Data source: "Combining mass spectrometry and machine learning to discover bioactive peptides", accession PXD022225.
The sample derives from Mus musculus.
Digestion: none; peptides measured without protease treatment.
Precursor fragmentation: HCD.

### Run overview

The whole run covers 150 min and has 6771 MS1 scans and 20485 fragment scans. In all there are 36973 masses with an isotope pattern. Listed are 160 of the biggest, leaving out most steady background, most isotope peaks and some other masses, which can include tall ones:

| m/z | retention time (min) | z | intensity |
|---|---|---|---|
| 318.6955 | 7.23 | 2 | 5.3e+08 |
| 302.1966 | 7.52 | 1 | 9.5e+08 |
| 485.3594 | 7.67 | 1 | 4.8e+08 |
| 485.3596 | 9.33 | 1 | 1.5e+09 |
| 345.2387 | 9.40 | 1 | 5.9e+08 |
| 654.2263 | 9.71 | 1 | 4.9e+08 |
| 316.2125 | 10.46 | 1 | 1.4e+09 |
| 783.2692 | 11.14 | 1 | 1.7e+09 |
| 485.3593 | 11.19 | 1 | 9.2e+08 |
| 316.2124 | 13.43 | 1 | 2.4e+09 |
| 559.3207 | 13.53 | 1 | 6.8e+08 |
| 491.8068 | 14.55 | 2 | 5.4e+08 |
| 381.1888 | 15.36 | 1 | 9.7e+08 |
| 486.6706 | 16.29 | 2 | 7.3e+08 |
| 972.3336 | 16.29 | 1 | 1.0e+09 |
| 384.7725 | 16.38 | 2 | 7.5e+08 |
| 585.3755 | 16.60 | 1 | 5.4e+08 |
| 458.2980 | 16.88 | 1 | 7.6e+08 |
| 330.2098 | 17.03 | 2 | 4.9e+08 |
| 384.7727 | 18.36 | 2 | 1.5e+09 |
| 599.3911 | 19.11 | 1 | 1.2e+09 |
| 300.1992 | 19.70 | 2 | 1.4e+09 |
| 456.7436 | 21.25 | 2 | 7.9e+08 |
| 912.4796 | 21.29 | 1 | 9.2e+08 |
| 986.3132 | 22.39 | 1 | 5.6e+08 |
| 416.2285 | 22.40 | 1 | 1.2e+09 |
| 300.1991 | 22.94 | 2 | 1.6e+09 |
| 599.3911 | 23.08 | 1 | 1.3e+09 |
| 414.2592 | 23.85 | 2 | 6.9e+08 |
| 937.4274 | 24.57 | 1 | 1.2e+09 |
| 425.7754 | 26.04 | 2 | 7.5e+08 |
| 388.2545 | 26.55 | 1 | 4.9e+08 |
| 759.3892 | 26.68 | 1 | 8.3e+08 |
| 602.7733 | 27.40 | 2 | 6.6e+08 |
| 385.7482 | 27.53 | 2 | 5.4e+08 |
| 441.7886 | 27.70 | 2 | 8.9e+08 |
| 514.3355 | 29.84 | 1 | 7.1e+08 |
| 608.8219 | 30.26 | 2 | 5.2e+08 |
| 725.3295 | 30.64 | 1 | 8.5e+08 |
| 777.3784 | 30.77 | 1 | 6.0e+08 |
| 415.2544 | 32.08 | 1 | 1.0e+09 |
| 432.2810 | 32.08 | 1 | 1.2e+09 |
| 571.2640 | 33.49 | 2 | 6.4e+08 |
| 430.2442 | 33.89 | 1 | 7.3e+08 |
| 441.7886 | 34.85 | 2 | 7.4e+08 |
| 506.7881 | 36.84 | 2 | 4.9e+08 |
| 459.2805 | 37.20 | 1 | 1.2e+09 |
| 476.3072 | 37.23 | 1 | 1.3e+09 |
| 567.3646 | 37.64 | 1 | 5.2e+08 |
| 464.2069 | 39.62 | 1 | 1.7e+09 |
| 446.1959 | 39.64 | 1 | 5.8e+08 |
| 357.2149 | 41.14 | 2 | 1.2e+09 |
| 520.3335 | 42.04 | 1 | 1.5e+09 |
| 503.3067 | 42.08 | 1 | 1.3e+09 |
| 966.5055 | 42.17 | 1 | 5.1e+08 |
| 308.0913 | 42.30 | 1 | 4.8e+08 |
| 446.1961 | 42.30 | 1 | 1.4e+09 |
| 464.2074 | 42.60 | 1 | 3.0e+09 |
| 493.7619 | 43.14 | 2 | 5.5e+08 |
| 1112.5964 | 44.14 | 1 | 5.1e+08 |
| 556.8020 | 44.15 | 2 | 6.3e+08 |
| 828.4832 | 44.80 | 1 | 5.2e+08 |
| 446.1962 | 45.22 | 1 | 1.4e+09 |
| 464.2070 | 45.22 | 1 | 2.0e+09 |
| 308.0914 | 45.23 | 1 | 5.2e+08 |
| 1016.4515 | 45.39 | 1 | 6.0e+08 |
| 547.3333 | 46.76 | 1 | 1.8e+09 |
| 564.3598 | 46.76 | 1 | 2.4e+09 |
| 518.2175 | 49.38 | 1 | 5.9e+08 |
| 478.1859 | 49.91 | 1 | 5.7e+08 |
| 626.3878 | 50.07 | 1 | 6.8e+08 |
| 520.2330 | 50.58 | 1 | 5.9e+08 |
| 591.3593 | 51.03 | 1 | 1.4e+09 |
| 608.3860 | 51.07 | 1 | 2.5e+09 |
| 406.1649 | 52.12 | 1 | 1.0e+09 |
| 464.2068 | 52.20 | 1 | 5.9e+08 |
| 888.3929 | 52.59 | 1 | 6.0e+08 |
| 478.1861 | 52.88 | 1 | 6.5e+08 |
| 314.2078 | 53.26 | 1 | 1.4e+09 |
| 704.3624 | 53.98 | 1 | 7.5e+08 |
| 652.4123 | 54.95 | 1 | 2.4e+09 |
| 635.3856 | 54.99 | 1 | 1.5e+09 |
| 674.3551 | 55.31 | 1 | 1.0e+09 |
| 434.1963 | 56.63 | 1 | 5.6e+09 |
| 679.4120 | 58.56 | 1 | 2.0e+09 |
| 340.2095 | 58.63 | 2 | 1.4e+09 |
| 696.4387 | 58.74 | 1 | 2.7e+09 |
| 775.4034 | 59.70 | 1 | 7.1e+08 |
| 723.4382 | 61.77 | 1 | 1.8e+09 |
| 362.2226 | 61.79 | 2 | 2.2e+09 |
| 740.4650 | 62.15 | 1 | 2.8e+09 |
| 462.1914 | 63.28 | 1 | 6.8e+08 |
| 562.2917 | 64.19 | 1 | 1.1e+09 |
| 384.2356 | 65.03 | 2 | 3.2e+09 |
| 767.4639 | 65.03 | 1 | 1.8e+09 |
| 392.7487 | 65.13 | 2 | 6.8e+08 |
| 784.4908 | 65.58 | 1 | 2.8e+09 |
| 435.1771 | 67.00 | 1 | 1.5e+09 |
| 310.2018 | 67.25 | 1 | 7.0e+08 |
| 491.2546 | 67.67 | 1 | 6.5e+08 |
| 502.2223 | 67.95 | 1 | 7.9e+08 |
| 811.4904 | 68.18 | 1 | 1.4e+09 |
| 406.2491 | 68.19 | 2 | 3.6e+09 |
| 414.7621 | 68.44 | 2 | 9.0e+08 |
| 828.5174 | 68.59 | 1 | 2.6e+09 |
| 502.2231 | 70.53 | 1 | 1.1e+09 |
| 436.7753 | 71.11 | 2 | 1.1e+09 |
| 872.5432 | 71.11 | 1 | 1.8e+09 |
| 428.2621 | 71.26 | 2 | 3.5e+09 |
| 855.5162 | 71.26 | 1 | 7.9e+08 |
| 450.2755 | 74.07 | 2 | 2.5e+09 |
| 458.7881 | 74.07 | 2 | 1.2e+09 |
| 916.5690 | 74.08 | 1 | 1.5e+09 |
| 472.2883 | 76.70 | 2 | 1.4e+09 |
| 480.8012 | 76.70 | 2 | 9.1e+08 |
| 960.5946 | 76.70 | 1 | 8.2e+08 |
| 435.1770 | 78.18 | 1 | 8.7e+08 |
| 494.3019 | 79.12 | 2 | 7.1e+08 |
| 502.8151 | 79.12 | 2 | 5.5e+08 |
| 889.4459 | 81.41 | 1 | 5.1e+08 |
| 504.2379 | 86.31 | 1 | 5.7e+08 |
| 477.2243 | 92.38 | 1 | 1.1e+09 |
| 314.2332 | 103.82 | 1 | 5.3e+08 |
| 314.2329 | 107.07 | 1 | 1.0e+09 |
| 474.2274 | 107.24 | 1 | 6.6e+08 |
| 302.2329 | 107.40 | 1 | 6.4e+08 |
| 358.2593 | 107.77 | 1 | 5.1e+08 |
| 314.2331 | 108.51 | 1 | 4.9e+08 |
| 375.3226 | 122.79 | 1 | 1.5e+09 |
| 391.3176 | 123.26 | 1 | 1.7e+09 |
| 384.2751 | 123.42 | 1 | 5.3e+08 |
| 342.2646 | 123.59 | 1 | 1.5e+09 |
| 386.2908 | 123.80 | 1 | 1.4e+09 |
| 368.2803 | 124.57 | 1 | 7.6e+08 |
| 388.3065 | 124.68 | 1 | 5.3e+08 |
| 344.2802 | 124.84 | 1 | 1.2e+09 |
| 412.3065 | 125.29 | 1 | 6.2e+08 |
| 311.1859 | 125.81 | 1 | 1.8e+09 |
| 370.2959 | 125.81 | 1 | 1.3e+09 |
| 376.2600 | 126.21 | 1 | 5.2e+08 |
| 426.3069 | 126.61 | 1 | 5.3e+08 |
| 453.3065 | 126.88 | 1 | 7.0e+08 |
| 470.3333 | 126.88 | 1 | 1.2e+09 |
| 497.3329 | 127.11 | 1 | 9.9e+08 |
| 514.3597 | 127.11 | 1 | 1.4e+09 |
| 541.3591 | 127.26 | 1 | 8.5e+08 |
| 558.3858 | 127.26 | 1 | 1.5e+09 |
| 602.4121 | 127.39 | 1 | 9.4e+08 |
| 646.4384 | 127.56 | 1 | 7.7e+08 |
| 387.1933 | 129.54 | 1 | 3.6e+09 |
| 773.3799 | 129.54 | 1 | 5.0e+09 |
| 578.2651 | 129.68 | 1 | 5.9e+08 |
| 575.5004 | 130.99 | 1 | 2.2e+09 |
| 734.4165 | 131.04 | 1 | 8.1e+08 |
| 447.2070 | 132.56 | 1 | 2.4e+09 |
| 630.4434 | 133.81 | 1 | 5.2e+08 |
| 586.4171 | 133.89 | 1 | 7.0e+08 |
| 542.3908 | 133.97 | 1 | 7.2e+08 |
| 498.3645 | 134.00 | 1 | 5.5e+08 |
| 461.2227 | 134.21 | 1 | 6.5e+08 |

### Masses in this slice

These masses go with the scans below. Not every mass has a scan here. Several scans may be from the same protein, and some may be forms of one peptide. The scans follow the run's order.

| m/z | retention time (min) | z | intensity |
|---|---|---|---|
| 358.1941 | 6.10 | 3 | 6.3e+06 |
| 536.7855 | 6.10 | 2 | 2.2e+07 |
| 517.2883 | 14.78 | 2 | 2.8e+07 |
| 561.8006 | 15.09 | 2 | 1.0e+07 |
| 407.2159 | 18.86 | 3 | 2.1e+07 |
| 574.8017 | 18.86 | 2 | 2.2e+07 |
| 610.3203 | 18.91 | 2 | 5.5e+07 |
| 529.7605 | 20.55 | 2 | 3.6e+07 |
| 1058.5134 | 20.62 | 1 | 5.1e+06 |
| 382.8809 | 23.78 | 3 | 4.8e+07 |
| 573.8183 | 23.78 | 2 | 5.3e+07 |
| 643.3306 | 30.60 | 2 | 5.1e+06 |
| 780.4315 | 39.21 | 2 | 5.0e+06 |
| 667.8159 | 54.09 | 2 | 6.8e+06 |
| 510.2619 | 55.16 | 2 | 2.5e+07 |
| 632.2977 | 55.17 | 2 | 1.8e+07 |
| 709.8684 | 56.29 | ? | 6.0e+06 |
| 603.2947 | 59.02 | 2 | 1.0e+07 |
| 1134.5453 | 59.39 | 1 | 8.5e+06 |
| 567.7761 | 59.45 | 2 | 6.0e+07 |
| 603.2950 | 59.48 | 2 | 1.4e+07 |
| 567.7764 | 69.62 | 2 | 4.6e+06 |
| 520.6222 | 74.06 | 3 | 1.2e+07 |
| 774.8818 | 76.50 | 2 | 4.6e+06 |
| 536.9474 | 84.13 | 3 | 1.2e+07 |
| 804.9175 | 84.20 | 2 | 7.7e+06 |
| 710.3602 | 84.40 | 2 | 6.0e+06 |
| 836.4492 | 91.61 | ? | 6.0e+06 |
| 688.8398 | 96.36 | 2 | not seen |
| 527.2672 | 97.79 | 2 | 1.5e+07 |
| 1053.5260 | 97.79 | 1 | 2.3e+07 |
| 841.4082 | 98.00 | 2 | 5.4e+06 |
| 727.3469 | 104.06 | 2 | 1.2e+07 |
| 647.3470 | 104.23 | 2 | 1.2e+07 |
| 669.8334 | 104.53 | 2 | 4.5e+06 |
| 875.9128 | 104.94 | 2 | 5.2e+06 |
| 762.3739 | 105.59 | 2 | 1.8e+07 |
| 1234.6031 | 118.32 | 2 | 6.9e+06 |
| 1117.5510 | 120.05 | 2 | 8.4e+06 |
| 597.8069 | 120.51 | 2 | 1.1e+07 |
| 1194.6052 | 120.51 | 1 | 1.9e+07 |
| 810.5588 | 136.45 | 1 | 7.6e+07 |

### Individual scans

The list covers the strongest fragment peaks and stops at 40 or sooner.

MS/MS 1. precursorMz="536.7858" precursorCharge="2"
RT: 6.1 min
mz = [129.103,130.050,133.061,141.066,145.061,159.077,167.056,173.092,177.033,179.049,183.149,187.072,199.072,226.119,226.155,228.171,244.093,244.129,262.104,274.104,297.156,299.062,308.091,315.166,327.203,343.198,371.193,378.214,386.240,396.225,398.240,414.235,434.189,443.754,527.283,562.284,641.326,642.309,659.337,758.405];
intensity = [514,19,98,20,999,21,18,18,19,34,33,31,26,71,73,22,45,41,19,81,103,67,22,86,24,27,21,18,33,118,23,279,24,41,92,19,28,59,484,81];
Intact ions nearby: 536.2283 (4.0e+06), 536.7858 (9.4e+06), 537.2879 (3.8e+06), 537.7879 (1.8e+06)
Labelled peaks: 133.061 -> y1; 262.104 -> y2; 434.189 -> y4; 562.284 -> y5; 659.337 -> y6; 758.405 -> y7; 443.754 -> y8(2+); 187.072 -> b2; 315.166 -> b3; 414.235 -> b4; 244.093 -> y2-H2O; 641.326 -> y6-H2O; 642.309 -> y6-NH3; 371.193 -> y7-NH3(2+); 297.156 -> b3-H2O; 396.225 -> b4-H2O; 159.077 -> a2; 386.240 -> a4; 173.092 -> int TA; 226.155 -> int PK; 228.171 -> int KV; 244.129 -> int DK; 327.203 -> int PKT; 343.198 -> int DKV; 398.240 -> int PKTA; 527.283 -> int PKTAE
Putative peptide: ADKVPKTAEN, 0.99
From: Peptidyl-prolyl cis-trans isomerase A (Ppia, P17742)

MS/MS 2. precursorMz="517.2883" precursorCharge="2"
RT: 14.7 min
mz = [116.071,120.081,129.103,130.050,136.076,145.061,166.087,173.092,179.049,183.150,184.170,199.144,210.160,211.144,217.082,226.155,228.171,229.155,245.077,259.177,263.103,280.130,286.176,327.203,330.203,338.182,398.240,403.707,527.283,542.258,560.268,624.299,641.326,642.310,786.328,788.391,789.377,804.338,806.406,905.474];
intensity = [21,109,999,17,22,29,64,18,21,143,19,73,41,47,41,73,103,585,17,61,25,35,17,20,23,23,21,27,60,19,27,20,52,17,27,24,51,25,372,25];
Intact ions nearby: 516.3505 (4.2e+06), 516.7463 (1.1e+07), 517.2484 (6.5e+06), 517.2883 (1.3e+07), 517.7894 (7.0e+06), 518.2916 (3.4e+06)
Labelled peaks: 166.087 -> y1; 280.130 -> y2; 806.406 -> y7; 403.707 -> y7(2+); 905.474 -> y8; 228.171 -> b2; 263.103 -> y2-NH3; 788.391 -> y7-H2O; 789.377 -> y7-NH3; 210.160 -> b2-H2O; 211.144 -> b2-NH3; 327.203 -> int PKT; 398.240 -> int PKTA; 527.283 -> int PKTAE; 641.326 -> int PKTAEN; 120.081 -> immonium F
Putative peptide: KVPKTAENF, 0.99
From: Peptidyl-prolyl cis-trans isomerase A (Ppia, P17742)

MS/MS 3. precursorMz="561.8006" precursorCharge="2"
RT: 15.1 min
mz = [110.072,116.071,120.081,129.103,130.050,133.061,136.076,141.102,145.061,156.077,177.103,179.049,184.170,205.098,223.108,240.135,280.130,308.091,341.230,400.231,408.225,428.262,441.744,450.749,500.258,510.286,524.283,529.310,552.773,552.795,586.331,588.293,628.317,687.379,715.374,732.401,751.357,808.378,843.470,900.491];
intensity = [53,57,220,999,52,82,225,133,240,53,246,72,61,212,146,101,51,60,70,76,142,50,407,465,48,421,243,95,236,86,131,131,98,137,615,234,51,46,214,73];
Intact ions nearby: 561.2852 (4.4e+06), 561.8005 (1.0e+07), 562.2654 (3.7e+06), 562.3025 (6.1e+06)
Labelled peaks: 223.108 -> y2; 280.130 -> y3; 408.225 -> y4; 341.230 -> b3; 428.262 -> b4; 529.310 -> b5; 586.331 -> b6; 715.374 -> b7; 843.470 -> b8; 900.491 -> b9; 450.749 -> b9(2+); 524.283 -> b10(2+); 205.098 -> y2-H2O; 441.744 -> b9-H2O(2+); 687.379 -> a7; 552.795 -> p-H2O(2+); 120.081 -> immonium F
Putative peptide: RALSTGEKGFG, 0.99
From: Peptidyl-prolyl cis-trans isomerase A (Ppia, P17742)

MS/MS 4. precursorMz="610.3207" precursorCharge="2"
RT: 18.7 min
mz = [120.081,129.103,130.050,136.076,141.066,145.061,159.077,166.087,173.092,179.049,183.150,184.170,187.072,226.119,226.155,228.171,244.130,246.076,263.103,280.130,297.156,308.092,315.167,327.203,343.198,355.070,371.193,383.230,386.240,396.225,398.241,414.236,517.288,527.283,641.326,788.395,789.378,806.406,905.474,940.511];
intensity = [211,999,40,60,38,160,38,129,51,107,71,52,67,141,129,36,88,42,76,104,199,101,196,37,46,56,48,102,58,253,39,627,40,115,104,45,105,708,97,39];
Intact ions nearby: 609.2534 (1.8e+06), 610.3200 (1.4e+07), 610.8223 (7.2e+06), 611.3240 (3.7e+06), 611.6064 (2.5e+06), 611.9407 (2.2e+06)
Relative to scan 1, this peptide measures about 147.07 Da heavier. Shared peaks include that scan's b2, b3 and b4. Shifted by that mass, divided by the ion's charge: that scan's y1 to 280.130 (y2 here), y6 to 806.406 (y7 here), y7 to 905.474 (y8 here), y8(2+) to 517.288 (y9(2+) here).
Labelled peaks: 166.087 -> y1; 280.130 -> y2; 806.406 -> y7; 905.474 -> y8; 517.288 -> y9(2+); 187.072 -> b2; 315.167 -> b3; 414.236 -> b4; 940.511 -> b9; 263.103 -> y2-NH3; 788.395 -> y7-H2O; 789.378 -> y7-NH3; 297.156 -> b3-H2O; 396.225 -> b4-H2O; 159.077 -> a2; 386.240 -> a4; 173.092 -> int TA; 226.155 -> int PK; 228.171 -> int KV; 244.130 -> int DK; 327.203 -> int PKT; 343.198 -> int DKV; 398.241 -> int PKTA; 527.283 -> int PKTAE; 641.326 -> int PKTAEN; 120.081 -> immonium F
Putative peptide: ADKVPKTAENF, 0.99
From: Peptidyl-prolyl cis-trans isomerase A (Ppia, P17742)

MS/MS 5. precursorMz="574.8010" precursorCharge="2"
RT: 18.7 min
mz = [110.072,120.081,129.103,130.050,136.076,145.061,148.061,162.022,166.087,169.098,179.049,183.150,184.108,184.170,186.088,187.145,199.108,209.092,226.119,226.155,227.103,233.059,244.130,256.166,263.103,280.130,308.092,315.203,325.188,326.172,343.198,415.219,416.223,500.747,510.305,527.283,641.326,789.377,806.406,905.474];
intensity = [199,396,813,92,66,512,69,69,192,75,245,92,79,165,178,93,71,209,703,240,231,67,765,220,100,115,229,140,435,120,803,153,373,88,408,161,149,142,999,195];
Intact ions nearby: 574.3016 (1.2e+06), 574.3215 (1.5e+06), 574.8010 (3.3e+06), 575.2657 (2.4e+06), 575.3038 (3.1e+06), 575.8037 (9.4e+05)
Compared with scan 4, the neutral mass is about 71.04 Da lighter. Recurring here: scan 4's y1, y2, y7 and y8. Moved by the same mass: that scan's b3 to 244.130 (b2 here), b4 to 343.198 (b3 here).
Labelled peaks: 166.087 -> y1; 280.130 -> y2; 806.406 -> y7; 905.474 -> y8; 244.130 -> b2; 343.198 -> b3; 263.103 -> y2-NH3; 789.377 -> y7-NH3; 226.119 -> b2-H2O; 227.103 -> b2-NH3; 325.188 -> b3-H2O; 326.172 -> b3-NH3; 315.203 -> a3; 226.155 -> int PK; 527.283 -> int PKTAE; 641.326 -> int PKTAEN; 120.081 -> immonium F
Putative peptide: DKVPKTAENF, 0.90
From: Peptidyl-prolyl cis-trans isomerase A (Ppia, P17742)

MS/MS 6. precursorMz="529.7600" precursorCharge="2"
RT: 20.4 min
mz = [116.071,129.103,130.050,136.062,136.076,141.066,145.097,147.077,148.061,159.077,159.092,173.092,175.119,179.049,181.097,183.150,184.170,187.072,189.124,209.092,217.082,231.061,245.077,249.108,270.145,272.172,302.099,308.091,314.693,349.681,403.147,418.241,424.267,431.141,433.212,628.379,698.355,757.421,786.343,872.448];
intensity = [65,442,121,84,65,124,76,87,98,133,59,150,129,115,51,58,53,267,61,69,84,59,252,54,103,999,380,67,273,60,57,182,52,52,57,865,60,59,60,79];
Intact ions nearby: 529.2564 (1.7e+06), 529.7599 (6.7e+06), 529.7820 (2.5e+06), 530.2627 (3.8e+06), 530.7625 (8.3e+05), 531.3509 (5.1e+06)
Labelled peaks: 418.241 -> y4; 628.379 -> y6; 314.693 -> y6(2+); 757.421 -> y7; 872.448 -> y8; 187.072 -> b2; 302.099 -> b3; 431.141 -> b4; 159.077 -> a2; 403.147 -> a4; 424.267 -> int PLGR
Putative peptide: ADDEPLGRVS, 0.90
From: Peptidyl-prolyl cis-trans isomerase A (Ppia, P17742)

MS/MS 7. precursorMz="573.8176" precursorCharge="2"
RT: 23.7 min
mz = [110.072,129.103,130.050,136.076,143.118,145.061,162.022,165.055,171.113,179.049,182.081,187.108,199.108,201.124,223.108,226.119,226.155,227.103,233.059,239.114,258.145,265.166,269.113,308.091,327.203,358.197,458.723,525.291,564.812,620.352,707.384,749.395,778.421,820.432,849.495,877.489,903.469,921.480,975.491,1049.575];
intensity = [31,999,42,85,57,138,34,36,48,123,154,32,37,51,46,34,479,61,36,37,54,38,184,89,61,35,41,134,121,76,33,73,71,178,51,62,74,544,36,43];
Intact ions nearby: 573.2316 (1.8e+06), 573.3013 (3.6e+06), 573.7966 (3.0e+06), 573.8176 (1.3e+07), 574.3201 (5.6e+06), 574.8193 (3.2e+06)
Labelled peaks: 620.352 -> y5; 749.395 -> y6; 820.432 -> y7; 921.480 -> y8; 1049.575 -> y9; 525.291 -> y9(2+); 226.155 -> b2; 327.203 -> b3; 903.469 -> y8-H2O; 564.812 -> p-H2O(2+)
Putative peptide: PKTAENFRAL, 0.99
From: Peptidyl-prolyl cis-trans isomerase A (Ppia, P17742) (or a close relative)

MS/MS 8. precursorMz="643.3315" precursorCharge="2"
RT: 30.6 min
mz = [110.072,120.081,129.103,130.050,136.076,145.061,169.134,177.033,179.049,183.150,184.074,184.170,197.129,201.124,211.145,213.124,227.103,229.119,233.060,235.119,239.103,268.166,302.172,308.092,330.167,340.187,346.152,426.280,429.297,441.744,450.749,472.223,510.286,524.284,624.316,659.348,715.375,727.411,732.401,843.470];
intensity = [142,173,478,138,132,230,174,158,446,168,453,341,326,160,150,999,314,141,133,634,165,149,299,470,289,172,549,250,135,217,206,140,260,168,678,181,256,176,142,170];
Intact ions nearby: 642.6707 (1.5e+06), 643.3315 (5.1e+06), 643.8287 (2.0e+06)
Compared with scan 3, this peptide measures about 163.06 Da heavier. Recurring here: scan 3's b7, b8, b9(2+) and b10(2+).
Labelled peaks: 239.103 -> y2; 715.375 -> b7; 843.470 -> b8; 450.749 -> b9(2+); 524.284 -> b10(2+); 441.744 -> b9-H2O(2+); 120.081 -> immonium F; 136.076 -> immonium Y
Putative peptide: RALSTGEKGFGY, 0.90
From: Peptidyl-prolyl cis-trans isomerase A (Ppia, P17742)

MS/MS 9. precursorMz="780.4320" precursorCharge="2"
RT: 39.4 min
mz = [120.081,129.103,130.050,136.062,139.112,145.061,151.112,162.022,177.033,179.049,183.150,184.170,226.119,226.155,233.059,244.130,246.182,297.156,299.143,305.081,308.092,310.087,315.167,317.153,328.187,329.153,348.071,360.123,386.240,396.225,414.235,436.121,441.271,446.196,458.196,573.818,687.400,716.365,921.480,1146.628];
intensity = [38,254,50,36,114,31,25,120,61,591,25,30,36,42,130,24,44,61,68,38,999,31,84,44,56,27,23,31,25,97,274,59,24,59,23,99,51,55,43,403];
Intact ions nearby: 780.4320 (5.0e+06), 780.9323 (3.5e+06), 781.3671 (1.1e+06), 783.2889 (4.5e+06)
Against scan 4, this peptide measures about 340.22 Da heavier. Recurring here: scan 4's b3 and b4. Shifted by that mass, divided by the ion's charge: that scan's y7 to 1146.628 (y10 here), y9(2+) to 687.400 (y12(2+) here).
Labelled peaks: 921.480 -> y8; 1146.628 -> y10; 573.818 -> y10(2+); 687.400 -> y12(2+); 315.167 -> b3; 414.235 -> b4; 297.156 -> b3-H2O; 396.225 -> b4-H2O; 386.240 -> a4; 120.081 -> immonium F
Putative peptide: ADKVPKTAENFRAL, 0.90
From: Peptidyl-prolyl cis-trans isomerase A (Ppia, P17742)

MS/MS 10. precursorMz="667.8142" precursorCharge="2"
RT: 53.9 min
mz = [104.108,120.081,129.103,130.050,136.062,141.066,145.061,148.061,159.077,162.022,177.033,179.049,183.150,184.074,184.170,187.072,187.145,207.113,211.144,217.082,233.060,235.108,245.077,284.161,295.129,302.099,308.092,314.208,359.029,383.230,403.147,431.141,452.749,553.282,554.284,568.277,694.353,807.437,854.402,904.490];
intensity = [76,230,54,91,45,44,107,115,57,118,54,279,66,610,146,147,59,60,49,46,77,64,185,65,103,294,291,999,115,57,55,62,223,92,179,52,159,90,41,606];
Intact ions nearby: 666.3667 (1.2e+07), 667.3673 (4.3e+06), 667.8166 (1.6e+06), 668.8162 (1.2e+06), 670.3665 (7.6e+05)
Against scan 6, this peptide measures about 276.11 Da heavier. The peaks in common include that scan's b2, b3 and b4. Moved by the same mass, divided by the ion's charge: that scan's y4 to 694.353 (y6 here), y6 to 904.490 (y8 here), y6(2+) to 452.749 (y8(2+) here).
Labelled peaks: 148.061 -> y1; 295.129 -> y2; 694.353 -> y6; 807.437 -> y7; 904.490 -> y8; 452.749 -> y8(2+); 187.072 -> b2; 302.099 -> b3; 431.141 -> b4; 854.402 -> b8; 130.050 -> y1-H2O; 159.077 -> a2; 403.147 -> a4; 120.081 -> immonium F
Putative peptide: ADDEPLGRVSFE, 0.99
From: Peptidyl-prolyl cis-trans isomerase A (Ppia, P17742)

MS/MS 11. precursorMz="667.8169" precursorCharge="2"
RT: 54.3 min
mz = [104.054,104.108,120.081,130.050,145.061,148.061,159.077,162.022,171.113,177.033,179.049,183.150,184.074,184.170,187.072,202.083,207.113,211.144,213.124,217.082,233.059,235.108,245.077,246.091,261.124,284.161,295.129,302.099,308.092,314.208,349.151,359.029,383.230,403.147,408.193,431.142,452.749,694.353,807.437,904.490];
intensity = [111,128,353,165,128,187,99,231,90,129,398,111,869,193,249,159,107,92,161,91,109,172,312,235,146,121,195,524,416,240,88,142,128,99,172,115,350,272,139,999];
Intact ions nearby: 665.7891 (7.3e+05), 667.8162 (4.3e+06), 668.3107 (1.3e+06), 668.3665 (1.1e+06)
Same precursor as scan 10 and at about the same time. Shared peaks include scan 10's b3, b4, y1, y2, y6, y7, y8 and y8(2+).
Labelled peaks: 148.061 -> y1; 295.129 -> y2; 694.353 -> y6; 807.437 -> y7; 904.490 -> y8; 452.749 -> y8(2+); 187.072 -> b2; 302.099 -> b3; 431.142 -> b4; 130.050 -> y1-H2O; 159.077 -> a2; 403.147 -> a4; 171.113 -> int LG; 183.150 -> int PL-CO; 207.113 -> int SF-CO; 211.144 -> int PL; 217.082 -> int DE-CO; 235.108 -> int SF; 245.077 -> int DE; 120.081 -> immonium F
Putative peptide: ADDEPLGRVSFE, 0.99
From: Peptidyl-prolyl cis-trans isomerase A (Ppia, P17742)

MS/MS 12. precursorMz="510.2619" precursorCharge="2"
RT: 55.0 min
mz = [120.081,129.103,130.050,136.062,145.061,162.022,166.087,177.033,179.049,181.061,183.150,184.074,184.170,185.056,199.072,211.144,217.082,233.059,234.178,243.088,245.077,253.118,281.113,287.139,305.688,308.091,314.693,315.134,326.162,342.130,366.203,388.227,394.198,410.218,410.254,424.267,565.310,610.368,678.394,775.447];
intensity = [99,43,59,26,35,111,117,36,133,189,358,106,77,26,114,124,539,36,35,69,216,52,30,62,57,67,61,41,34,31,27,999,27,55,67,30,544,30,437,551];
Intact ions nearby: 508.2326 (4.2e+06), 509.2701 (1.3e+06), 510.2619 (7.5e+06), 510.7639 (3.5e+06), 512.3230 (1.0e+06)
Labelled peaks: 166.087 -> y1; 253.118 -> y2; 565.310 -> y5; 678.394 -> y6; 775.447 -> y7; 388.227 -> y7(2+); 245.077 -> b2; 342.130 -> b3; 326.162 -> b6-NH3(2+); 217.082 -> a2; 183.150 -> int PL-CO; 211.144 -> int PL; 424.267 -> int PLGR; 610.368 -> int PLGRVS; 120.081 -> immonium F
Putative peptide: DEPLGRVSF, 0.99
From: Peptidyl-prolyl cis-trans isomerase A (Ppia, P17742)

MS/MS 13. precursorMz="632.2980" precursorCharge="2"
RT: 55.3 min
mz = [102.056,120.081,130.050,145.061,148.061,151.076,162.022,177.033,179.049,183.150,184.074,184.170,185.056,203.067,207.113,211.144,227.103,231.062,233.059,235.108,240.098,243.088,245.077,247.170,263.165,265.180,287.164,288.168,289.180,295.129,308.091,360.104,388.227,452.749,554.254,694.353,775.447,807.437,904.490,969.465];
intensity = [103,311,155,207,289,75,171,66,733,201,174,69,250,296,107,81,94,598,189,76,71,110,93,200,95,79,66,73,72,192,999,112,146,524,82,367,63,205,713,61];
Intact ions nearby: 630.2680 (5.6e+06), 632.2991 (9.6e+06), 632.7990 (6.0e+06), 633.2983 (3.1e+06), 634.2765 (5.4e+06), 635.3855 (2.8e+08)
Against scan 10, this peptide measures about 71.03 Da lighter. Shared peaks include that scan's y1, y2, y6, y7, y8 and y8(2+). Shifted by that mass: that scan's b3 to 231.062 (b2 here), b4 to 360.104 (b3 here).
Labelled peaks: 148.061 -> y1; 295.129 -> y2; 694.353 -> y6; 807.437 -> y7; 904.490 -> y8; 452.749 -> y8(2+); 231.062 -> b2; 360.104 -> b3; 969.465 -> b9; 130.050 -> y1-H2O; 203.067 -> a2; 183.150 -> int PL-CO; 207.113 -> int SF-CO; 211.144 -> int PL; 227.103 -> int EP; 235.108 -> int SF; 245.077 -> int DE; 102.056 -> immonium E; 120.081 -> immonium F
Putative peptide: DDEPLGRVSFE, 0.99
From: Peptidyl-prolyl cis-trans isomerase A (Ppia, P17742)

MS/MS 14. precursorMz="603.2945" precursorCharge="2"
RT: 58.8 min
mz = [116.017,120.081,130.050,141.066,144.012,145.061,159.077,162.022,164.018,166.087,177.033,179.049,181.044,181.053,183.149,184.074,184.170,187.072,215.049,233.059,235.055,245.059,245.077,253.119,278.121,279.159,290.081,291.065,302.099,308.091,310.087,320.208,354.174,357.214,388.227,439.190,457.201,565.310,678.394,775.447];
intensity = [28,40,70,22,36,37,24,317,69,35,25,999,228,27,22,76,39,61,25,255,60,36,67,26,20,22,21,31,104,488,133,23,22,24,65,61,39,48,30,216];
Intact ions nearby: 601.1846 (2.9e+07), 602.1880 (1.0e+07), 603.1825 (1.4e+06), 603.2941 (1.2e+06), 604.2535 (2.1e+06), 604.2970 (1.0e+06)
Relative to scan 10, this peptide measures about 129.04 Da lighter. Recurring here: scan 10's b2 and b3. Moved by the same mass, divided by the ion's charge: scan 10's y2 to 166.087 (y1 here), y6 to 565.310 (y5 here), y7 to 678.394 (y6 here), y8 to 775.447 (y7 here), y8(2+) to 388.227 (y7(2+) here).
Labelled peaks: 166.087 -> y1; 253.119 -> y2; 565.310 -> y5; 678.394 -> y6; 775.447 -> y7; 388.227 -> y7(2+); 187.072 -> b2; 302.099 -> b3; 159.077 -> a2; 120.081 -> immonium F
Putative peptide: ADDEPLGRVSF, 0.99
From: Peptidyl-prolyl cis-trans isomerase A (Ppia, P17742)

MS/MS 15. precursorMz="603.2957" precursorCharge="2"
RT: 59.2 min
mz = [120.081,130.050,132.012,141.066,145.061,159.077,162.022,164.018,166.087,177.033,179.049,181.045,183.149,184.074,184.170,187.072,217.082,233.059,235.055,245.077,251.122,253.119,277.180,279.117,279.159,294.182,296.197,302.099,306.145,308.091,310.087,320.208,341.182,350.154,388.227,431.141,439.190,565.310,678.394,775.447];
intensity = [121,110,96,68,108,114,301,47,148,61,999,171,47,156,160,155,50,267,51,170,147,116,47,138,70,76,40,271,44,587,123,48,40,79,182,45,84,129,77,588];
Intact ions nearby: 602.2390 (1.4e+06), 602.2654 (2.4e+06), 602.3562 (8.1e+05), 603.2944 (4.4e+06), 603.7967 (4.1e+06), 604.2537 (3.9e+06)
The same precursor as scan 14 and at about the same time. Recurring here: that scan's b2, b3, y1, y2, y5, y6, y7 and y7(2+).
Labelled peaks: 166.087 -> y1; 253.119 -> y2; 565.310 -> y5; 678.394 -> y6; 775.447 -> y7; 388.227 -> y7(2+); 187.072 -> b2; 302.099 -> b3; 431.141 -> b4; 159.077 -> a2; 120.081 -> immonium F
Putative peptide: ADDEPLGRVSF, 0.99
From: Peptidyl-prolyl cis-trans isomerase A (Ppia, P17742)

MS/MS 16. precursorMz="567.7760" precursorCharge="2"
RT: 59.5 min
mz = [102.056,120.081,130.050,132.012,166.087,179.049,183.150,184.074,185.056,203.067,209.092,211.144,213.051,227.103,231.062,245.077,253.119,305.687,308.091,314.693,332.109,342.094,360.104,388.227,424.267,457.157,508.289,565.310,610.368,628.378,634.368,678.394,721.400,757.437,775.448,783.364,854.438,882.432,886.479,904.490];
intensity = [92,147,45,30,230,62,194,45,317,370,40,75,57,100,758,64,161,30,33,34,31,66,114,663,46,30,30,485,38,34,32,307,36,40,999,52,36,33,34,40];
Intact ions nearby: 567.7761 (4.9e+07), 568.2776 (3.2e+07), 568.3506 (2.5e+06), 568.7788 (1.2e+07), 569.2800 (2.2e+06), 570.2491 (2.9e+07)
Against scan 14, the neutral mass is about 71.04 Da lighter. The peaks in common include that scan's y1, y2, y5, y6, y7 and y7(2+). Shifted by that mass: that scan's b3 to 231.062 (b2 here).
Labelled peaks: 166.087 -> y1; 253.119 -> y2; 508.289 -> y4; 565.310 -> y5; 678.394 -> y6; 775.448 -> y7; 388.227 -> y7(2+); 904.490 -> y8; 231.062 -> b2; 360.104 -> b3; 457.157 -> b4; 783.364 -> b7; 882.432 -> b8; 757.437 -> y7-H2O; 886.479 -> y8-H2O; 213.051 -> b2-H2O; 342.094 -> b3-H2O; 203.067 -> a2; 332.109 -> a3; 854.438 -> a8; 183.150 -> int PL-CO; 209.092 -> int EP-H2O; 211.144 -> int PL; 227.103 -> int EP; 245.077 -> int DE; 424.267 -> int PLGR; 610.368 -> int PLGRVS; 102.056 -> immonium E; 120.081 -> immonium F
Putative peptide: DDEPLGRVSF, 0.99
From: Peptidyl-prolyl cis-trans isomerase A (Ppia, P17742)

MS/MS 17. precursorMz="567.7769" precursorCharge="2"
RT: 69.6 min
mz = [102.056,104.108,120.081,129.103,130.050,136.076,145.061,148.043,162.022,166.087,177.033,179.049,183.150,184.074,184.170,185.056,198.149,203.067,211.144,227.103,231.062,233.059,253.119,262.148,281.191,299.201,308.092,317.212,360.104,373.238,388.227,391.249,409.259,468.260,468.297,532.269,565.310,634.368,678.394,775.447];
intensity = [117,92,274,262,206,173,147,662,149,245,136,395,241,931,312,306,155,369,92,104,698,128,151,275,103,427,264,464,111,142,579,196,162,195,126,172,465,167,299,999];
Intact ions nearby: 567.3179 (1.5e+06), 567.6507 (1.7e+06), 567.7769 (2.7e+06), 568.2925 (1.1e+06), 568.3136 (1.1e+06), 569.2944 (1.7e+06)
Same precursor as scan 16, but 10 min later. Recurring here: that scan's b2, b3, y1, y2, y5, y6, y7 and y7(2+).
Labelled peaks: 166.087 -> y1; 253.119 -> y2; 565.310 -> y5; 678.394 -> y6; 775.447 -> y7; 388.227 -> y7(2+); 231.062 -> b2; 360.104 -> b3; 203.067 -> a2; 102.056 -> immonium E; 120.081 -> immonium F
Putative peptide: DDEPLGRVSF, 0.99
From: Peptidyl-prolyl cis-trans isomerase A (Ppia, P17742)

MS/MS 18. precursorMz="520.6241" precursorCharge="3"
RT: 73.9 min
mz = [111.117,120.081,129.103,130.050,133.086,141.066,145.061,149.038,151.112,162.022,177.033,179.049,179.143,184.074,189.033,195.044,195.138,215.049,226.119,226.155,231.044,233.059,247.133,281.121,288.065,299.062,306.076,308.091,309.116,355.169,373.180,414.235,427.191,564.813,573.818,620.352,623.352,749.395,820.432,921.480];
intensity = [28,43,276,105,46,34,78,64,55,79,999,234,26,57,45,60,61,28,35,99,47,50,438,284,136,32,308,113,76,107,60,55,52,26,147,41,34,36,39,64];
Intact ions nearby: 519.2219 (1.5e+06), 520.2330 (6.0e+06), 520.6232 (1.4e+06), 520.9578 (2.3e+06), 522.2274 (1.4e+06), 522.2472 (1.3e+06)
Same neutral mass as scan 9, in a different charge state, but 35 min later. Recurring here: that scan's b4, y8 and y10(2+).
Labelled peaks: 620.352 -> y5; 749.395 -> y6; 820.432 -> y7; 921.480 -> y8; 573.818 -> y10(2+); 623.352 -> y11(2+); 414.235 -> b4; 564.813 -> y10-H2O(2+); 120.081 -> immonium F
Putative peptide: ADKVPKTAENFRAL, 0.90
From: Peptidyl-prolyl cis-trans isomerase A (Ppia, P17742)

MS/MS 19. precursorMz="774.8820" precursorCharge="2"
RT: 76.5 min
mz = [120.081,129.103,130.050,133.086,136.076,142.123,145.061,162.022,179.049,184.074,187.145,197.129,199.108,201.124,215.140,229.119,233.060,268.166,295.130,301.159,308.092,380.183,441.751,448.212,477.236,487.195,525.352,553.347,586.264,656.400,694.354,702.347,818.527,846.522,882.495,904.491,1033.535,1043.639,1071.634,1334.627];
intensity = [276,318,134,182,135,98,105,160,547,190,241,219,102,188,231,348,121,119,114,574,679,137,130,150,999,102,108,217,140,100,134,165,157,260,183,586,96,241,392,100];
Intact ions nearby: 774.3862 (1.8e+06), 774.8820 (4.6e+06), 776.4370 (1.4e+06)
Compared with scan 11, the neutral mass is about 214.13 Da heavier. Shared peaks include that scan's y2, y6 and y8.
Labelled peaks: 295.130 -> y2; 694.354 -> y6; 904.491 -> y8; 1033.535 -> y9; 1334.627 -> y12; 215.140 -> b2; 130.050 -> y1-H2O; 197.129 -> b2-H2O; 268.166 -> b3-H2O; 187.145 -> a2; 120.081 -> immonium F
Putative peptide: ITADDEPLGRVSFE, 0.90
From: Peptidyl-prolyl cis-trans isomerase A (Ppia, P17742)
Probable second peptide in the scan: RLSPVPPVPGAPPTY/2 at m/z 774.43, with 380.183 -> y3; 477.236 -> y4; 553.347 -> b5; 702.347 -> y7; 846.522 -> b8; 1071.634 -> b11

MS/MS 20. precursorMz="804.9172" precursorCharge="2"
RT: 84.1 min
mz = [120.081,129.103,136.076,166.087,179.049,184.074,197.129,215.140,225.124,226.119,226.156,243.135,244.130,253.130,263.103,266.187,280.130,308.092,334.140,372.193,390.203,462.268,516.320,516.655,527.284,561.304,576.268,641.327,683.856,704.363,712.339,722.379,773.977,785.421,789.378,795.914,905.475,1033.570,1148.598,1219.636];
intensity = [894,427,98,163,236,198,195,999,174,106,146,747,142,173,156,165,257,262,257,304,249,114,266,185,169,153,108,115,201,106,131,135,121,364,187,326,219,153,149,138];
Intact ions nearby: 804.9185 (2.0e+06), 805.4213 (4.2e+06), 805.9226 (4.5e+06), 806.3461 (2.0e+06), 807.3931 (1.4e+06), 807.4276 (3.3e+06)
Against scan 4, the neutral mass is about 389.19 Da heavier. Shared peaks include scan 4's y1, y2 and y8. Moved by the same mass: scan 4's b2 to 576.268 (b5 here), b3 to 704.363 (b6 here).
Labelled peaks: 166.087 -> y1; 280.130 -> y2; 905.475 -> y8; 1033.570 -> y9; 1148.598 -> y10; 1219.636 -> y11; 683.856 -> y12(2+); 243.135 -> b2; 390.203 -> b3; 576.268 -> b5; 704.363 -> b6; 722.379 -> b13(2+); 263.103 -> y2-NH3; 789.378 -> y7-NH3; 225.124 -> b2-H2O; 372.193 -> b3-H2O; 785.421 -> b7-H2O; 215.140 -> a2; 795.914 -> p-H2O(2+); 197.129 -> int VP; 226.156 -> int PK; 244.130 -> int DK; 334.140 -> int FAD; 527.284 -> int PKTAE; 641.327 -> int PKTAEN; 120.081 -> immonium F
Putative peptide: ELFADKVPKTAENF, 0.99
From: Peptidyl-prolyl cis-trans isomerase A (Ppia, P17742)

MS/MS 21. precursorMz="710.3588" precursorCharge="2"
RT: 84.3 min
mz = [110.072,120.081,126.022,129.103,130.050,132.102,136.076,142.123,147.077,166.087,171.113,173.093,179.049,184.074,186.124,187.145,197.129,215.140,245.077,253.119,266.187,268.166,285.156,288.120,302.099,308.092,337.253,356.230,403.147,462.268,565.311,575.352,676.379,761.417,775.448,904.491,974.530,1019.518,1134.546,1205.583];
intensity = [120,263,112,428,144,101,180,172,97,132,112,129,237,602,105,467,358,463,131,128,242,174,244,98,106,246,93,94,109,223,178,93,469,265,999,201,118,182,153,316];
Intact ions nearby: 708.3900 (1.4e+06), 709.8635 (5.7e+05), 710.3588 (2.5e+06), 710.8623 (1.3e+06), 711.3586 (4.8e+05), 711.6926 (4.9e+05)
Compared with scan 19, the neutral mass is about 129.05 Da lighter. Shared peaks include that scan's b2. Moved by the same mass: that scan's y2 to 166.087 (y1 here), y6 to 565.311 (y5 here), y8 to 775.448 (y7 here), y9 to 904.491 (y8 here), y12 to 1205.583 (y11 here).
Labelled peaks: 166.087 -> y1; 253.119 -> y2; 565.311 -> y5; 775.448 -> y7; 904.491 -> y8; 1019.518 -> y9; 1134.546 -> y10; 1205.583 -> y11; 215.140 -> b2; 197.129 -> b2-H2O; 268.166 -> b3-H2O; 187.145 -> a2; 171.113 -> int LG; 173.093 -> int TA; 245.077 -> int DE; 288.120 -> int TAD; 302.099 -> int ADD; 403.147 -> int TADD; 120.081 -> immonium F
Putative peptide: ITADDEPLGRVSF, 0.99
From: Peptidyl-prolyl cis-trans isomerase A (Ppia, P17742)

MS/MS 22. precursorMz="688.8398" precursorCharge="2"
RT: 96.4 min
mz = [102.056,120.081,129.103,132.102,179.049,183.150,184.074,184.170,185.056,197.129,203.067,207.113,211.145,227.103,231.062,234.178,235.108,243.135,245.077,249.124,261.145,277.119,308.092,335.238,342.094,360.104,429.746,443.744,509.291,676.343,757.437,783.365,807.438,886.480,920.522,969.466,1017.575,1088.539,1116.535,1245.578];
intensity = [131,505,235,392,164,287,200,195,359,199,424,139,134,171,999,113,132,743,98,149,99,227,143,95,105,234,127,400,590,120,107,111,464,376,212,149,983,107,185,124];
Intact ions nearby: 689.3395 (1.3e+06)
Relative to scan 13, the neutral mass is about 113.08 Da heavier. The peaks in common include scan 13's b2, b3 and b9. Moved by the same mass, divided by the ion's charge: that scan's y1 to 261.145 (y2 here), y6 to 807.438 (y7 here), y7 to 920.522 (y8 here), y8 to 1017.575 (y9 here), y8(2+) to 509.291 (y9(2+) here).
Labelled peaks: 132.102 -> y1; 261.145 -> y2; 807.438 -> y7; 920.522 -> y8; 1017.575 -> y9; 509.291 -> y9(2+); 231.062 -> b2; 360.104 -> b3; 783.365 -> b7; 969.466 -> b9; 1116.535 -> b10; 1245.578 -> b11; 243.135 -> y2-H2O; 342.094 -> b3-H2O; 203.067 -> a2; 1088.539 -> a10; 183.150 -> int PL-CO; 207.113 -> int SF-CO; 211.145 -> int PL; 227.103 -> int EP; 235.108 -> int SF; 245.077 -> int DE; 249.124 -> int FE-CO; 277.119 -> int FE; 102.056 -> immonium E; 120.081 -> immonium F
Putative peptide: DDEPLGRVSFEL, 0.99
From: Peptidyl-prolyl cis-trans isomerase A (Ppia, P17742)

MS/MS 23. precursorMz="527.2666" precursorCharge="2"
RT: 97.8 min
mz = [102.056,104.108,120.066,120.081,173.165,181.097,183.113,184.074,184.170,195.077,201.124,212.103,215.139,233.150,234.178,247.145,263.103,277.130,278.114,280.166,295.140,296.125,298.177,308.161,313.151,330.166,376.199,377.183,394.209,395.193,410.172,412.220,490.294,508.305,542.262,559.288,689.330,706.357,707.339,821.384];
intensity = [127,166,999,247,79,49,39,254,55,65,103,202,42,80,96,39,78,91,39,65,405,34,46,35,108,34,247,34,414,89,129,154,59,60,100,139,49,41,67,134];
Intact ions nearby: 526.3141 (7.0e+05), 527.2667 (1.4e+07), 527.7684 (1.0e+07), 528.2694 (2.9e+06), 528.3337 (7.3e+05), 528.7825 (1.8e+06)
Labelled peaks: 120.066 -> y1; 233.150 -> y2; 212.103 -> b2; 313.151 -> b3; 412.220 -> b4; 559.288 -> b5; 706.357 -> b6; 821.384 -> b7; 102.056 -> y1-H2O; 215.139 -> y2-H2O; 330.166 -> y3-H2O; 195.077 -> b2-NH3; 295.140 -> b3-H2O; 296.125 -> b3-NH3; 394.209 -> b4-H2O; 395.193 -> b4-NH3; 542.262 -> b5-NH3; 689.330 -> b6-NH3; 183.113 -> int TV-H2O; 201.124 -> int TV; 247.145 -> int VF; 263.103 -> int FD; 280.166 -> int PTV-H2O; 298.177 -> int PTV; 410.172 -> int FFD; 707.339 -> int PTVFFD; 120.081 -> immonium F
Putative peptide: NPTVFFDIT, 0.99
From: Peptidyl-prolyl cis-trans isomerase A (Ppia, P17742)

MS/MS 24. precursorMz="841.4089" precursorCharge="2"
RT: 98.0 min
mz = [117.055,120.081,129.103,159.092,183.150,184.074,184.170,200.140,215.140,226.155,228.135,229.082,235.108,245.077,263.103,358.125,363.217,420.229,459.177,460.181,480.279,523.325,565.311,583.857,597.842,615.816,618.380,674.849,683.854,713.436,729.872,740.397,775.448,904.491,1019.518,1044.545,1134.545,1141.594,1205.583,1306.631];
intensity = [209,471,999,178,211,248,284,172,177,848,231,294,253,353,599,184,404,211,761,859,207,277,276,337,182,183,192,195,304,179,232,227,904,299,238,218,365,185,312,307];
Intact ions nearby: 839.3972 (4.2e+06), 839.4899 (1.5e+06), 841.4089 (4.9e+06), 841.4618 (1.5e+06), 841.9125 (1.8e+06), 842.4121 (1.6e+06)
Against scan 21, this peptide measures about 262.10 Da heavier. The peaks in common include that scan's y5, y7, y8, y9, y10 and y11.
Labelled peaks: 565.311 -> y5; 775.448 -> y7; 904.491 -> y8; 1019.518 -> y9; 1134.545 -> y10; 1205.583 -> y11; 1306.631 -> y12; 263.103 -> b2; 235.108 -> a2; 120.081 -> immonium F
Putative peptide: FDITADDEPLGRVSF, 0.99
From: Peptidyl-prolyl cis-trans isomerase A (Ppia, P17742)

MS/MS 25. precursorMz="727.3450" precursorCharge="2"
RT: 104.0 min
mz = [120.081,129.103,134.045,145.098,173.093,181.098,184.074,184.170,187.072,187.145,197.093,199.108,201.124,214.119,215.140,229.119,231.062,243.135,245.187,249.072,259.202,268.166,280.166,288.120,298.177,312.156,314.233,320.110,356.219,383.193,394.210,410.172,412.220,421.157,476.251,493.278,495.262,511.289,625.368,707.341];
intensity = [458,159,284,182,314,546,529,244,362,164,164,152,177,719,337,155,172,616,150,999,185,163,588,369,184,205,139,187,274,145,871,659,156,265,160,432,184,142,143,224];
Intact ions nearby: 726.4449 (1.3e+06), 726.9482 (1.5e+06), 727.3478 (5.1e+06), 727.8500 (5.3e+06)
Labelled peaks: 134.045 -> y1; 249.072 -> y2; 320.110 -> y3; 421.157 -> y4; 214.119 -> b2; 412.220 -> b4; 511.289 -> b5; 231.062 -> y2-H2O; 197.093 -> b2-NH3; 394.210 -> b4-H2O; 493.278 -> b5-H2O; 280.166 -> int PTV-H2O; 288.120 -> int TAD; 298.177 -> int PTV; 410.172 -> int FFD; 495.262 -> int TVFF; 707.341 -> int PTVFFD; 120.081 -> immonium F
Putative peptide: VNPTVFFDITADD, 0.99
From: Peptidyl-prolyl cis-trans isomerase A (Ppia, P17742)

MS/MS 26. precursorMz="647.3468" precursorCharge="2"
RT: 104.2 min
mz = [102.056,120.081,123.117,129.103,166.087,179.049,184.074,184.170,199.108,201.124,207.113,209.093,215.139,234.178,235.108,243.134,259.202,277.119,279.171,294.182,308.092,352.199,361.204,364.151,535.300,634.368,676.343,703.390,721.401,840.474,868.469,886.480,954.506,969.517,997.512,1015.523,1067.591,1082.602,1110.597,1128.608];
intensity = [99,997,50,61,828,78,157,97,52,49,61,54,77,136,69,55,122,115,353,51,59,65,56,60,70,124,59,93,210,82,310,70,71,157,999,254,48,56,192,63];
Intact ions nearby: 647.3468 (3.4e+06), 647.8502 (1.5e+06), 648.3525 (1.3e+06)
Labelled peaks: 166.087 -> y1; 279.171 -> y2; 954.506 -> y8; 1067.591 -> y9; 886.480 -> b8; 1015.523 -> b9; 1128.608 -> b10; 209.093 -> b2-H2O; 535.300 -> b5-H2O; 634.368 -> b6-H2O; 721.401 -> b7-H2O; 361.204 -> b7-H2O(2+); 868.469 -> b8-H2O; 997.512 -> b9-H2O; 1110.597 -> b10-H2O; 102.056 -> a1; 199.108 -> a2; 207.113 -> int SF-CO; 215.139 -> int EL-CO; 235.108 -> int SF; 243.134 -> int EL; 277.119 -> int FE; 364.151 -> int SFE; 120.081 -> immonium F
Putative peptide: EPLGRVSFELF, 0.95
From: Peptidyl-prolyl cis-trans isomerase A (Ppia, P17742)

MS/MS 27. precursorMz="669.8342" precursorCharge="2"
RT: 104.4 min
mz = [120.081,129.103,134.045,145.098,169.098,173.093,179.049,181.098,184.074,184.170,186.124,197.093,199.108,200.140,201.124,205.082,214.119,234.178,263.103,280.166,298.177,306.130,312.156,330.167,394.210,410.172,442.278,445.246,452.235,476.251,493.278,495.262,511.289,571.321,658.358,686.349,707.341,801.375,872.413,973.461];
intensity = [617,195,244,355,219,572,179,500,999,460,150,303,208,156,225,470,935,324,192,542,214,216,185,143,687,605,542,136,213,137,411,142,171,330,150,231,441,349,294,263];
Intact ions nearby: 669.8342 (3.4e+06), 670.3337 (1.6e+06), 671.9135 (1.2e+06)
Compared with scan 25, this peptide measures about 115.02 Da lighter. The peaks in common include scan 25's b2, b5 and y1. Shifted by that mass: that scan's y3 to 205.082 (y2 here), y4 to 306.130 (y3 here).
Labelled peaks: 134.045 -> y1; 205.082 -> y2; 306.130 -> y3; 214.119 -> b2; 511.289 -> b5; 658.358 -> b6; 197.093 -> b2-NH3; 394.210 -> b4-H2O; 493.278 -> b5-H2O; 186.124 -> a2; 280.166 -> int PTV-H2O; 298.177 -> int PTV; 312.156 -> int DIT-H2O; 330.167 -> int DIT; 410.172 -> int FFD; 445.246 -> int PTVF; 495.262 -> int TVFF; 707.341 -> int PTVFFD; 120.081 -> immonium F
Putative peptide: VNPTVFFDITAD, 0.99
From: Peptidyl-prolyl cis-trans isomerase A (Ppia, P17742)

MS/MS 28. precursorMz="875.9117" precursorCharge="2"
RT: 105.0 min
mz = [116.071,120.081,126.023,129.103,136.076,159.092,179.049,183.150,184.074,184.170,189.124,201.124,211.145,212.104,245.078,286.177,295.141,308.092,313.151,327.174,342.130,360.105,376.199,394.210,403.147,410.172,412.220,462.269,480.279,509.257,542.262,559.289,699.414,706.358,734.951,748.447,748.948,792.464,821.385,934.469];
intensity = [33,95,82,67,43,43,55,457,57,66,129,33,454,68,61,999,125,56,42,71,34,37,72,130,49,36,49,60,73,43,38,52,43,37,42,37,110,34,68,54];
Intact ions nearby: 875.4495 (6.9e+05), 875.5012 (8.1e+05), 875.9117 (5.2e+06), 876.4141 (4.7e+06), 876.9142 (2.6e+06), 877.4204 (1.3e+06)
Against scan 23, the neutral mass is about 697.29 Da heavier. Shared peaks include scan 23's b2, b3, b4, b5, b6 and b7.
Labelled peaks: 189.124 -> y2; 286.177 -> y3; 212.104 -> b2; 313.151 -> b3; 412.220 -> b4; 559.289 -> b5; 706.358 -> b6; 821.385 -> b7; 934.469 -> b8; 295.141 -> b3-H2O; 394.210 -> b4-H2O; 542.262 -> b5-NH3; 183.150 -> int PL-CO; 201.124 -> int TV; 211.145 -> int PL; 245.078 -> int DE; 342.130 -> int DEP; 360.105 -> int DDE; 403.147 -> int TADD; 410.172 -> int FFD; 120.081 -> immonium F
Putative peptide: NPTVFFDITADDEPLG, 0.99
From: Peptidyl-prolyl cis-trans isomerase A (Ppia, P17742)

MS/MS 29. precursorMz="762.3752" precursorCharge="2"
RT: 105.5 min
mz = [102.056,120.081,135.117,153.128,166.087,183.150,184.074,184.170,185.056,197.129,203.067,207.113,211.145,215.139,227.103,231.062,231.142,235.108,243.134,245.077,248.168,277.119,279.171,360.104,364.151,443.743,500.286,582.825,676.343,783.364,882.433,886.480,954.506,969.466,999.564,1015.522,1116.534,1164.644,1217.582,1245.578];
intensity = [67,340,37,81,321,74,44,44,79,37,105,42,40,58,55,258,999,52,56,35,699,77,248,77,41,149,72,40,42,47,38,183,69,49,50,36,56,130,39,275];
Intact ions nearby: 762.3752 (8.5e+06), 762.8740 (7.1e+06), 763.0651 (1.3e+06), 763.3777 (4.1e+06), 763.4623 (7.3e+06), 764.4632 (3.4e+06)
Against scan 22, the neutral mass is about 147.07 Da heavier. Recurring here: that scan's b2, b3, b7, b9, b10 and b11. Moved by the same mass, divided by the ion's charge: that scan's y1 to 279.171 (y2 here), y7 to 954.506 (y8 here), y9 to 1164.644 (y10 here), y9(2+) to 582.825 (y10(2+) here).
Labelled peaks: 166.087 -> y1; 279.171 -> y2; 954.506 -> y8; 1164.644 -> y10; 582.825 -> y10(2+); 231.062 -> b2; 360.104 -> b3; 783.364 -> b7; 882.433 -> b8; 969.466 -> b9; 1116.534 -> b10; 1245.578 -> b11; 203.067 -> a2; 1217.582 -> a11; 364.151 -> int SFE; 102.056 -> immonium E; 120.081 -> immonium F
Putative peptide: DDEPLGRVSFELF, 0.99
From: Peptidyl-prolyl cis-trans isomerase A (Ppia, P17742)

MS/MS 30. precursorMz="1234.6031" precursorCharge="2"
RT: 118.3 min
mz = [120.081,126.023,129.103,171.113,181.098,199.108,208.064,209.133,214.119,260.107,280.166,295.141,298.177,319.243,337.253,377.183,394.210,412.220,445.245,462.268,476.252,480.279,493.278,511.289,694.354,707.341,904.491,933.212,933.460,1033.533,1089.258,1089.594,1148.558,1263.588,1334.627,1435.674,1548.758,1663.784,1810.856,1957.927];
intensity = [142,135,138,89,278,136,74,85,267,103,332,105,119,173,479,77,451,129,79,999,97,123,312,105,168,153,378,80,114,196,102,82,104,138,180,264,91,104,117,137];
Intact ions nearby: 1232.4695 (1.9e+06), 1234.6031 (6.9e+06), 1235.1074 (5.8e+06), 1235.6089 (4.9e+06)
Relative to scan 19, this peptide measures about 919.44 Da heavier. Recurring here: that scan's y6, y8 and y12.
Labelled peaks: 694.354 -> y6; 904.491 -> y8; 1148.558 -> y10; 1263.588 -> y11; 1334.627 -> y12; 1548.758 -> y14; 1663.784 -> y15; 1810.856 -> y16; 1957.927 -> y17; 214.119 -> b2; 412.220 -> b4; 511.289 -> b5; 1033.533 -> b9; 1435.674 -> b13; 394.210 -> b4-H2O; 493.278 -> b5-H2O; 171.113 -> int LG; 181.098 -> int PT-H2O; 199.108 -> int PT; 280.166 -> int PTV-H2O; 298.177 -> int PTV; 445.245 -> int PTVF; 707.341 -> int PTVFFD; 120.081 -> immonium F
Putative peptide: VNPTVFFDITADDEPLGRVSFE, 0.99
From: Peptidyl-prolyl cis-trans isomerase A (Ppia, P17742)

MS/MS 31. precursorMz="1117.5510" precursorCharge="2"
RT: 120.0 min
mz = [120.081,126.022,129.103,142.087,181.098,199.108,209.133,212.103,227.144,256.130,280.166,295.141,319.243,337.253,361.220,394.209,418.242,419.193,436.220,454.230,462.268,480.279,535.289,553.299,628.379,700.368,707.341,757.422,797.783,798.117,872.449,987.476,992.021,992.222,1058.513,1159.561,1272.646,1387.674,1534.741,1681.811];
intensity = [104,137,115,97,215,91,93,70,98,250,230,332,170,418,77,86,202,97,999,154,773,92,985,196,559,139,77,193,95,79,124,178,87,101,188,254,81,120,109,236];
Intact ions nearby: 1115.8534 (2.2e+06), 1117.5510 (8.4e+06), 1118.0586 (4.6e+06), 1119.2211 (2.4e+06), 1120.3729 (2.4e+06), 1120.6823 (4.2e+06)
Compared with scan 6, this peptide measures about 1175.58 Da heavier. Shared peaks include that scan's y4, y6, y7 and y8.
Labelled peaks: 361.220 -> y3; 418.242 -> y4; 628.379 -> y6; 757.422 -> y7; 872.449 -> y8; 987.476 -> y9; 1058.513 -> y10; 1159.561 -> y11; 1272.646 -> y12; 1387.674 -> y13; 1534.741 -> y14; 1681.811 -> y15; 142.087 -> b1; 256.130 -> b2; 454.230 -> b4; 553.299 -> b5; 700.368 -> b6; 436.220 -> b4-H2O; 535.289 -> b5-H2O; 181.098 -> int PT-H2O; 199.108 -> int PT; 212.103 -> int NP; 707.341 -> int PTVFFD; 120.081 -> immonium F
Putative peptide: (+42.01)-VNPTVFFDITADDEPLGRVS, 0.99
From: Peptidyl-prolyl cis-trans isomerase A (Ppia, P17742)

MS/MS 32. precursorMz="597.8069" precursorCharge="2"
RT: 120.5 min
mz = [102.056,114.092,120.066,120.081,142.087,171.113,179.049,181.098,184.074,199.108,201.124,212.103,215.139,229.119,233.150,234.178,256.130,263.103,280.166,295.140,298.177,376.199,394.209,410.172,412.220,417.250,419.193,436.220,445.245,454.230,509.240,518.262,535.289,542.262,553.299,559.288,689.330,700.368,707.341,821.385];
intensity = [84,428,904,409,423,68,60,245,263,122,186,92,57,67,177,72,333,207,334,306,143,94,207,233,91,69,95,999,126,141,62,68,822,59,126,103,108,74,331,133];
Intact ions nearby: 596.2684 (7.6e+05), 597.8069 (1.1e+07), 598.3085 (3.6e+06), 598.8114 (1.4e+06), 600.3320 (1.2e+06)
Compared with scan 31, the neutral mass is about 1039.49 Da lighter. Shared peaks include that scan's b1, b2, b4, b5 and b6. Moved by the same mass: scan 31's y12 to 233.150 (y2 here).
Labelled peaks: 120.066 -> y1; 233.150 -> y2; 142.087 -> b1; 256.130 -> b2; 454.230 -> b4; 553.299 -> b5; 700.368 -> b6; 102.056 -> y1-H2O; 215.139 -> y2-H2O; 436.220 -> b4-H2O; 535.289 -> b5-H2O; 114.092 -> a1; 171.113 -> int PT-CO; 181.098 -> int PT-H2O; 199.108 -> int PT; 201.124 -> int TV; 212.103 -> int NP; 229.119 -> int DI; 263.103 -> int FD; 280.166 -> int PTV-H2O; 298.177 -> int PTV; 410.172 -> int FFD; 412.220 -> int NPTV; 445.245 -> int PTVF; 509.240 -> int VFFD; 707.341 -> int PTVFFD; 120.081 -> immonium F
Putative peptide: (+42.01)-VNPTVFFDIT, 0.99
From: Peptidyl-prolyl cis-trans isomerase A (Ppia, P17742)

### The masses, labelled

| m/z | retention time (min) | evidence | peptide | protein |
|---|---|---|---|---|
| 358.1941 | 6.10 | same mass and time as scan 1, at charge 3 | ADKVPKTAEN | Ppia |
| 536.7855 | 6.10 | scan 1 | ADKVPKTAEN | Ppia |
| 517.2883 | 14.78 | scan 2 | KVPKTAENF | Ppia |
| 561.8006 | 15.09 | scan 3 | RALSTGEKGFG | Ppia |
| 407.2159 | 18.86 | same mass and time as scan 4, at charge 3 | ADKVPKTAENF | Ppia |
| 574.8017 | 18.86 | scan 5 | DKVPKTAENF | Ppia |
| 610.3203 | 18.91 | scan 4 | ADKVPKTAENF | Ppia |
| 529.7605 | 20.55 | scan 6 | ADDEPLGRVS | Ppia |
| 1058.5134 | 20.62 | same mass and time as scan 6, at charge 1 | ADDEPLGRVS | Ppia |
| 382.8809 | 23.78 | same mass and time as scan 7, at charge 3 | PKTAENFRAL | Ppia (or a close relative) |
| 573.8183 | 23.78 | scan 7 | PKTAENFRAL | Ppia (or a close relative) |
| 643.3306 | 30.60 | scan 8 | RALSTGEKGFGY | Ppia |
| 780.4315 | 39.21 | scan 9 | ADKVPKTAENFRAL | Ppia |
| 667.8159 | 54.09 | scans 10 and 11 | ADDEPLGRVSFE | Ppia |
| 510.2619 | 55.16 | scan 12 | DEPLGRVSF | Ppia |
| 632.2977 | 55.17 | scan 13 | DDEPLGRVSFE | Ppia |
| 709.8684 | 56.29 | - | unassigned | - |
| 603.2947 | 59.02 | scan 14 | ADDEPLGRVSF | Ppia |
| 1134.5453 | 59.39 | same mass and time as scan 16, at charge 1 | DDEPLGRVSF | Ppia |
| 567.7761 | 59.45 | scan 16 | DDEPLGRVSF | Ppia |
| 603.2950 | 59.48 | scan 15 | ADDEPLGRVSF | Ppia |
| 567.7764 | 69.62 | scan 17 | DDEPLGRVSF | Ppia |
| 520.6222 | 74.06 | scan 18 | ADKVPKTAENFRAL | Ppia |
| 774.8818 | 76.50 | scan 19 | ITADDEPLGRVSFE | Ppia |
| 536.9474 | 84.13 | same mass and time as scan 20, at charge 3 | ELFADKVPKTAENF | Ppia |
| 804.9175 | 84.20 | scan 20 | ELFADKVPKTAENF | Ppia |
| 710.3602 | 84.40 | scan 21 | ITADDEPLGRVSF | Ppia |
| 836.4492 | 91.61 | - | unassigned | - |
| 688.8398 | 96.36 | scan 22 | DDEPLGRVSFEL | Ppia |
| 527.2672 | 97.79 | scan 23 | NPTVFFDIT | Ppia |
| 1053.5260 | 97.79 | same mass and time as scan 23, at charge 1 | NPTVFFDIT | Ppia |
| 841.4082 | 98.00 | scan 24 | FDITADDEPLGRVSF | Ppia |
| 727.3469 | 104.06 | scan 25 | VNPTVFFDITADD | Ppia |
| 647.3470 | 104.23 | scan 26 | EPLGRVSFELF | Ppia |
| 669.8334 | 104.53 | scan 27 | VNPTVFFDITAD | Ppia |
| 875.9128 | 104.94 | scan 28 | NPTVFFDITADDEPLG | Ppia |
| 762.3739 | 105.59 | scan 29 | DDEPLGRVSFELF | Ppia |
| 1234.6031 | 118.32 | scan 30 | VNPTVFFDITADDEPLGRVSFE | Ppia |
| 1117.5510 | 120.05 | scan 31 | (+42.01)-VNPTVFFDITADDEPLGRVS | Ppia |
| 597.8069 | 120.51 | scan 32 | (+42.01)-VNPTVFFDIT | Ppia |
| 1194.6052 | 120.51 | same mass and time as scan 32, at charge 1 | (+42.01)-VNPTVFFDIT | Ppia |
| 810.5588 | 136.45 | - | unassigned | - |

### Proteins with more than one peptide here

- Scans 1, 2, 3, 4, 5, 6, 7, 8, 9, 10, 11, 12, 13, 14, 15, 16, 17, 18, 19, 20, 21, 22, 23, 24, 25, 26, 27, 28, 29, 30, 31 and 32: 28 peptides of Peptidyl-prolyl cis-trans isomerase A (Ppia, P17742). These scans cover residues 2-48 of its 164 residues. 1 of the peptides could also come from a close relative.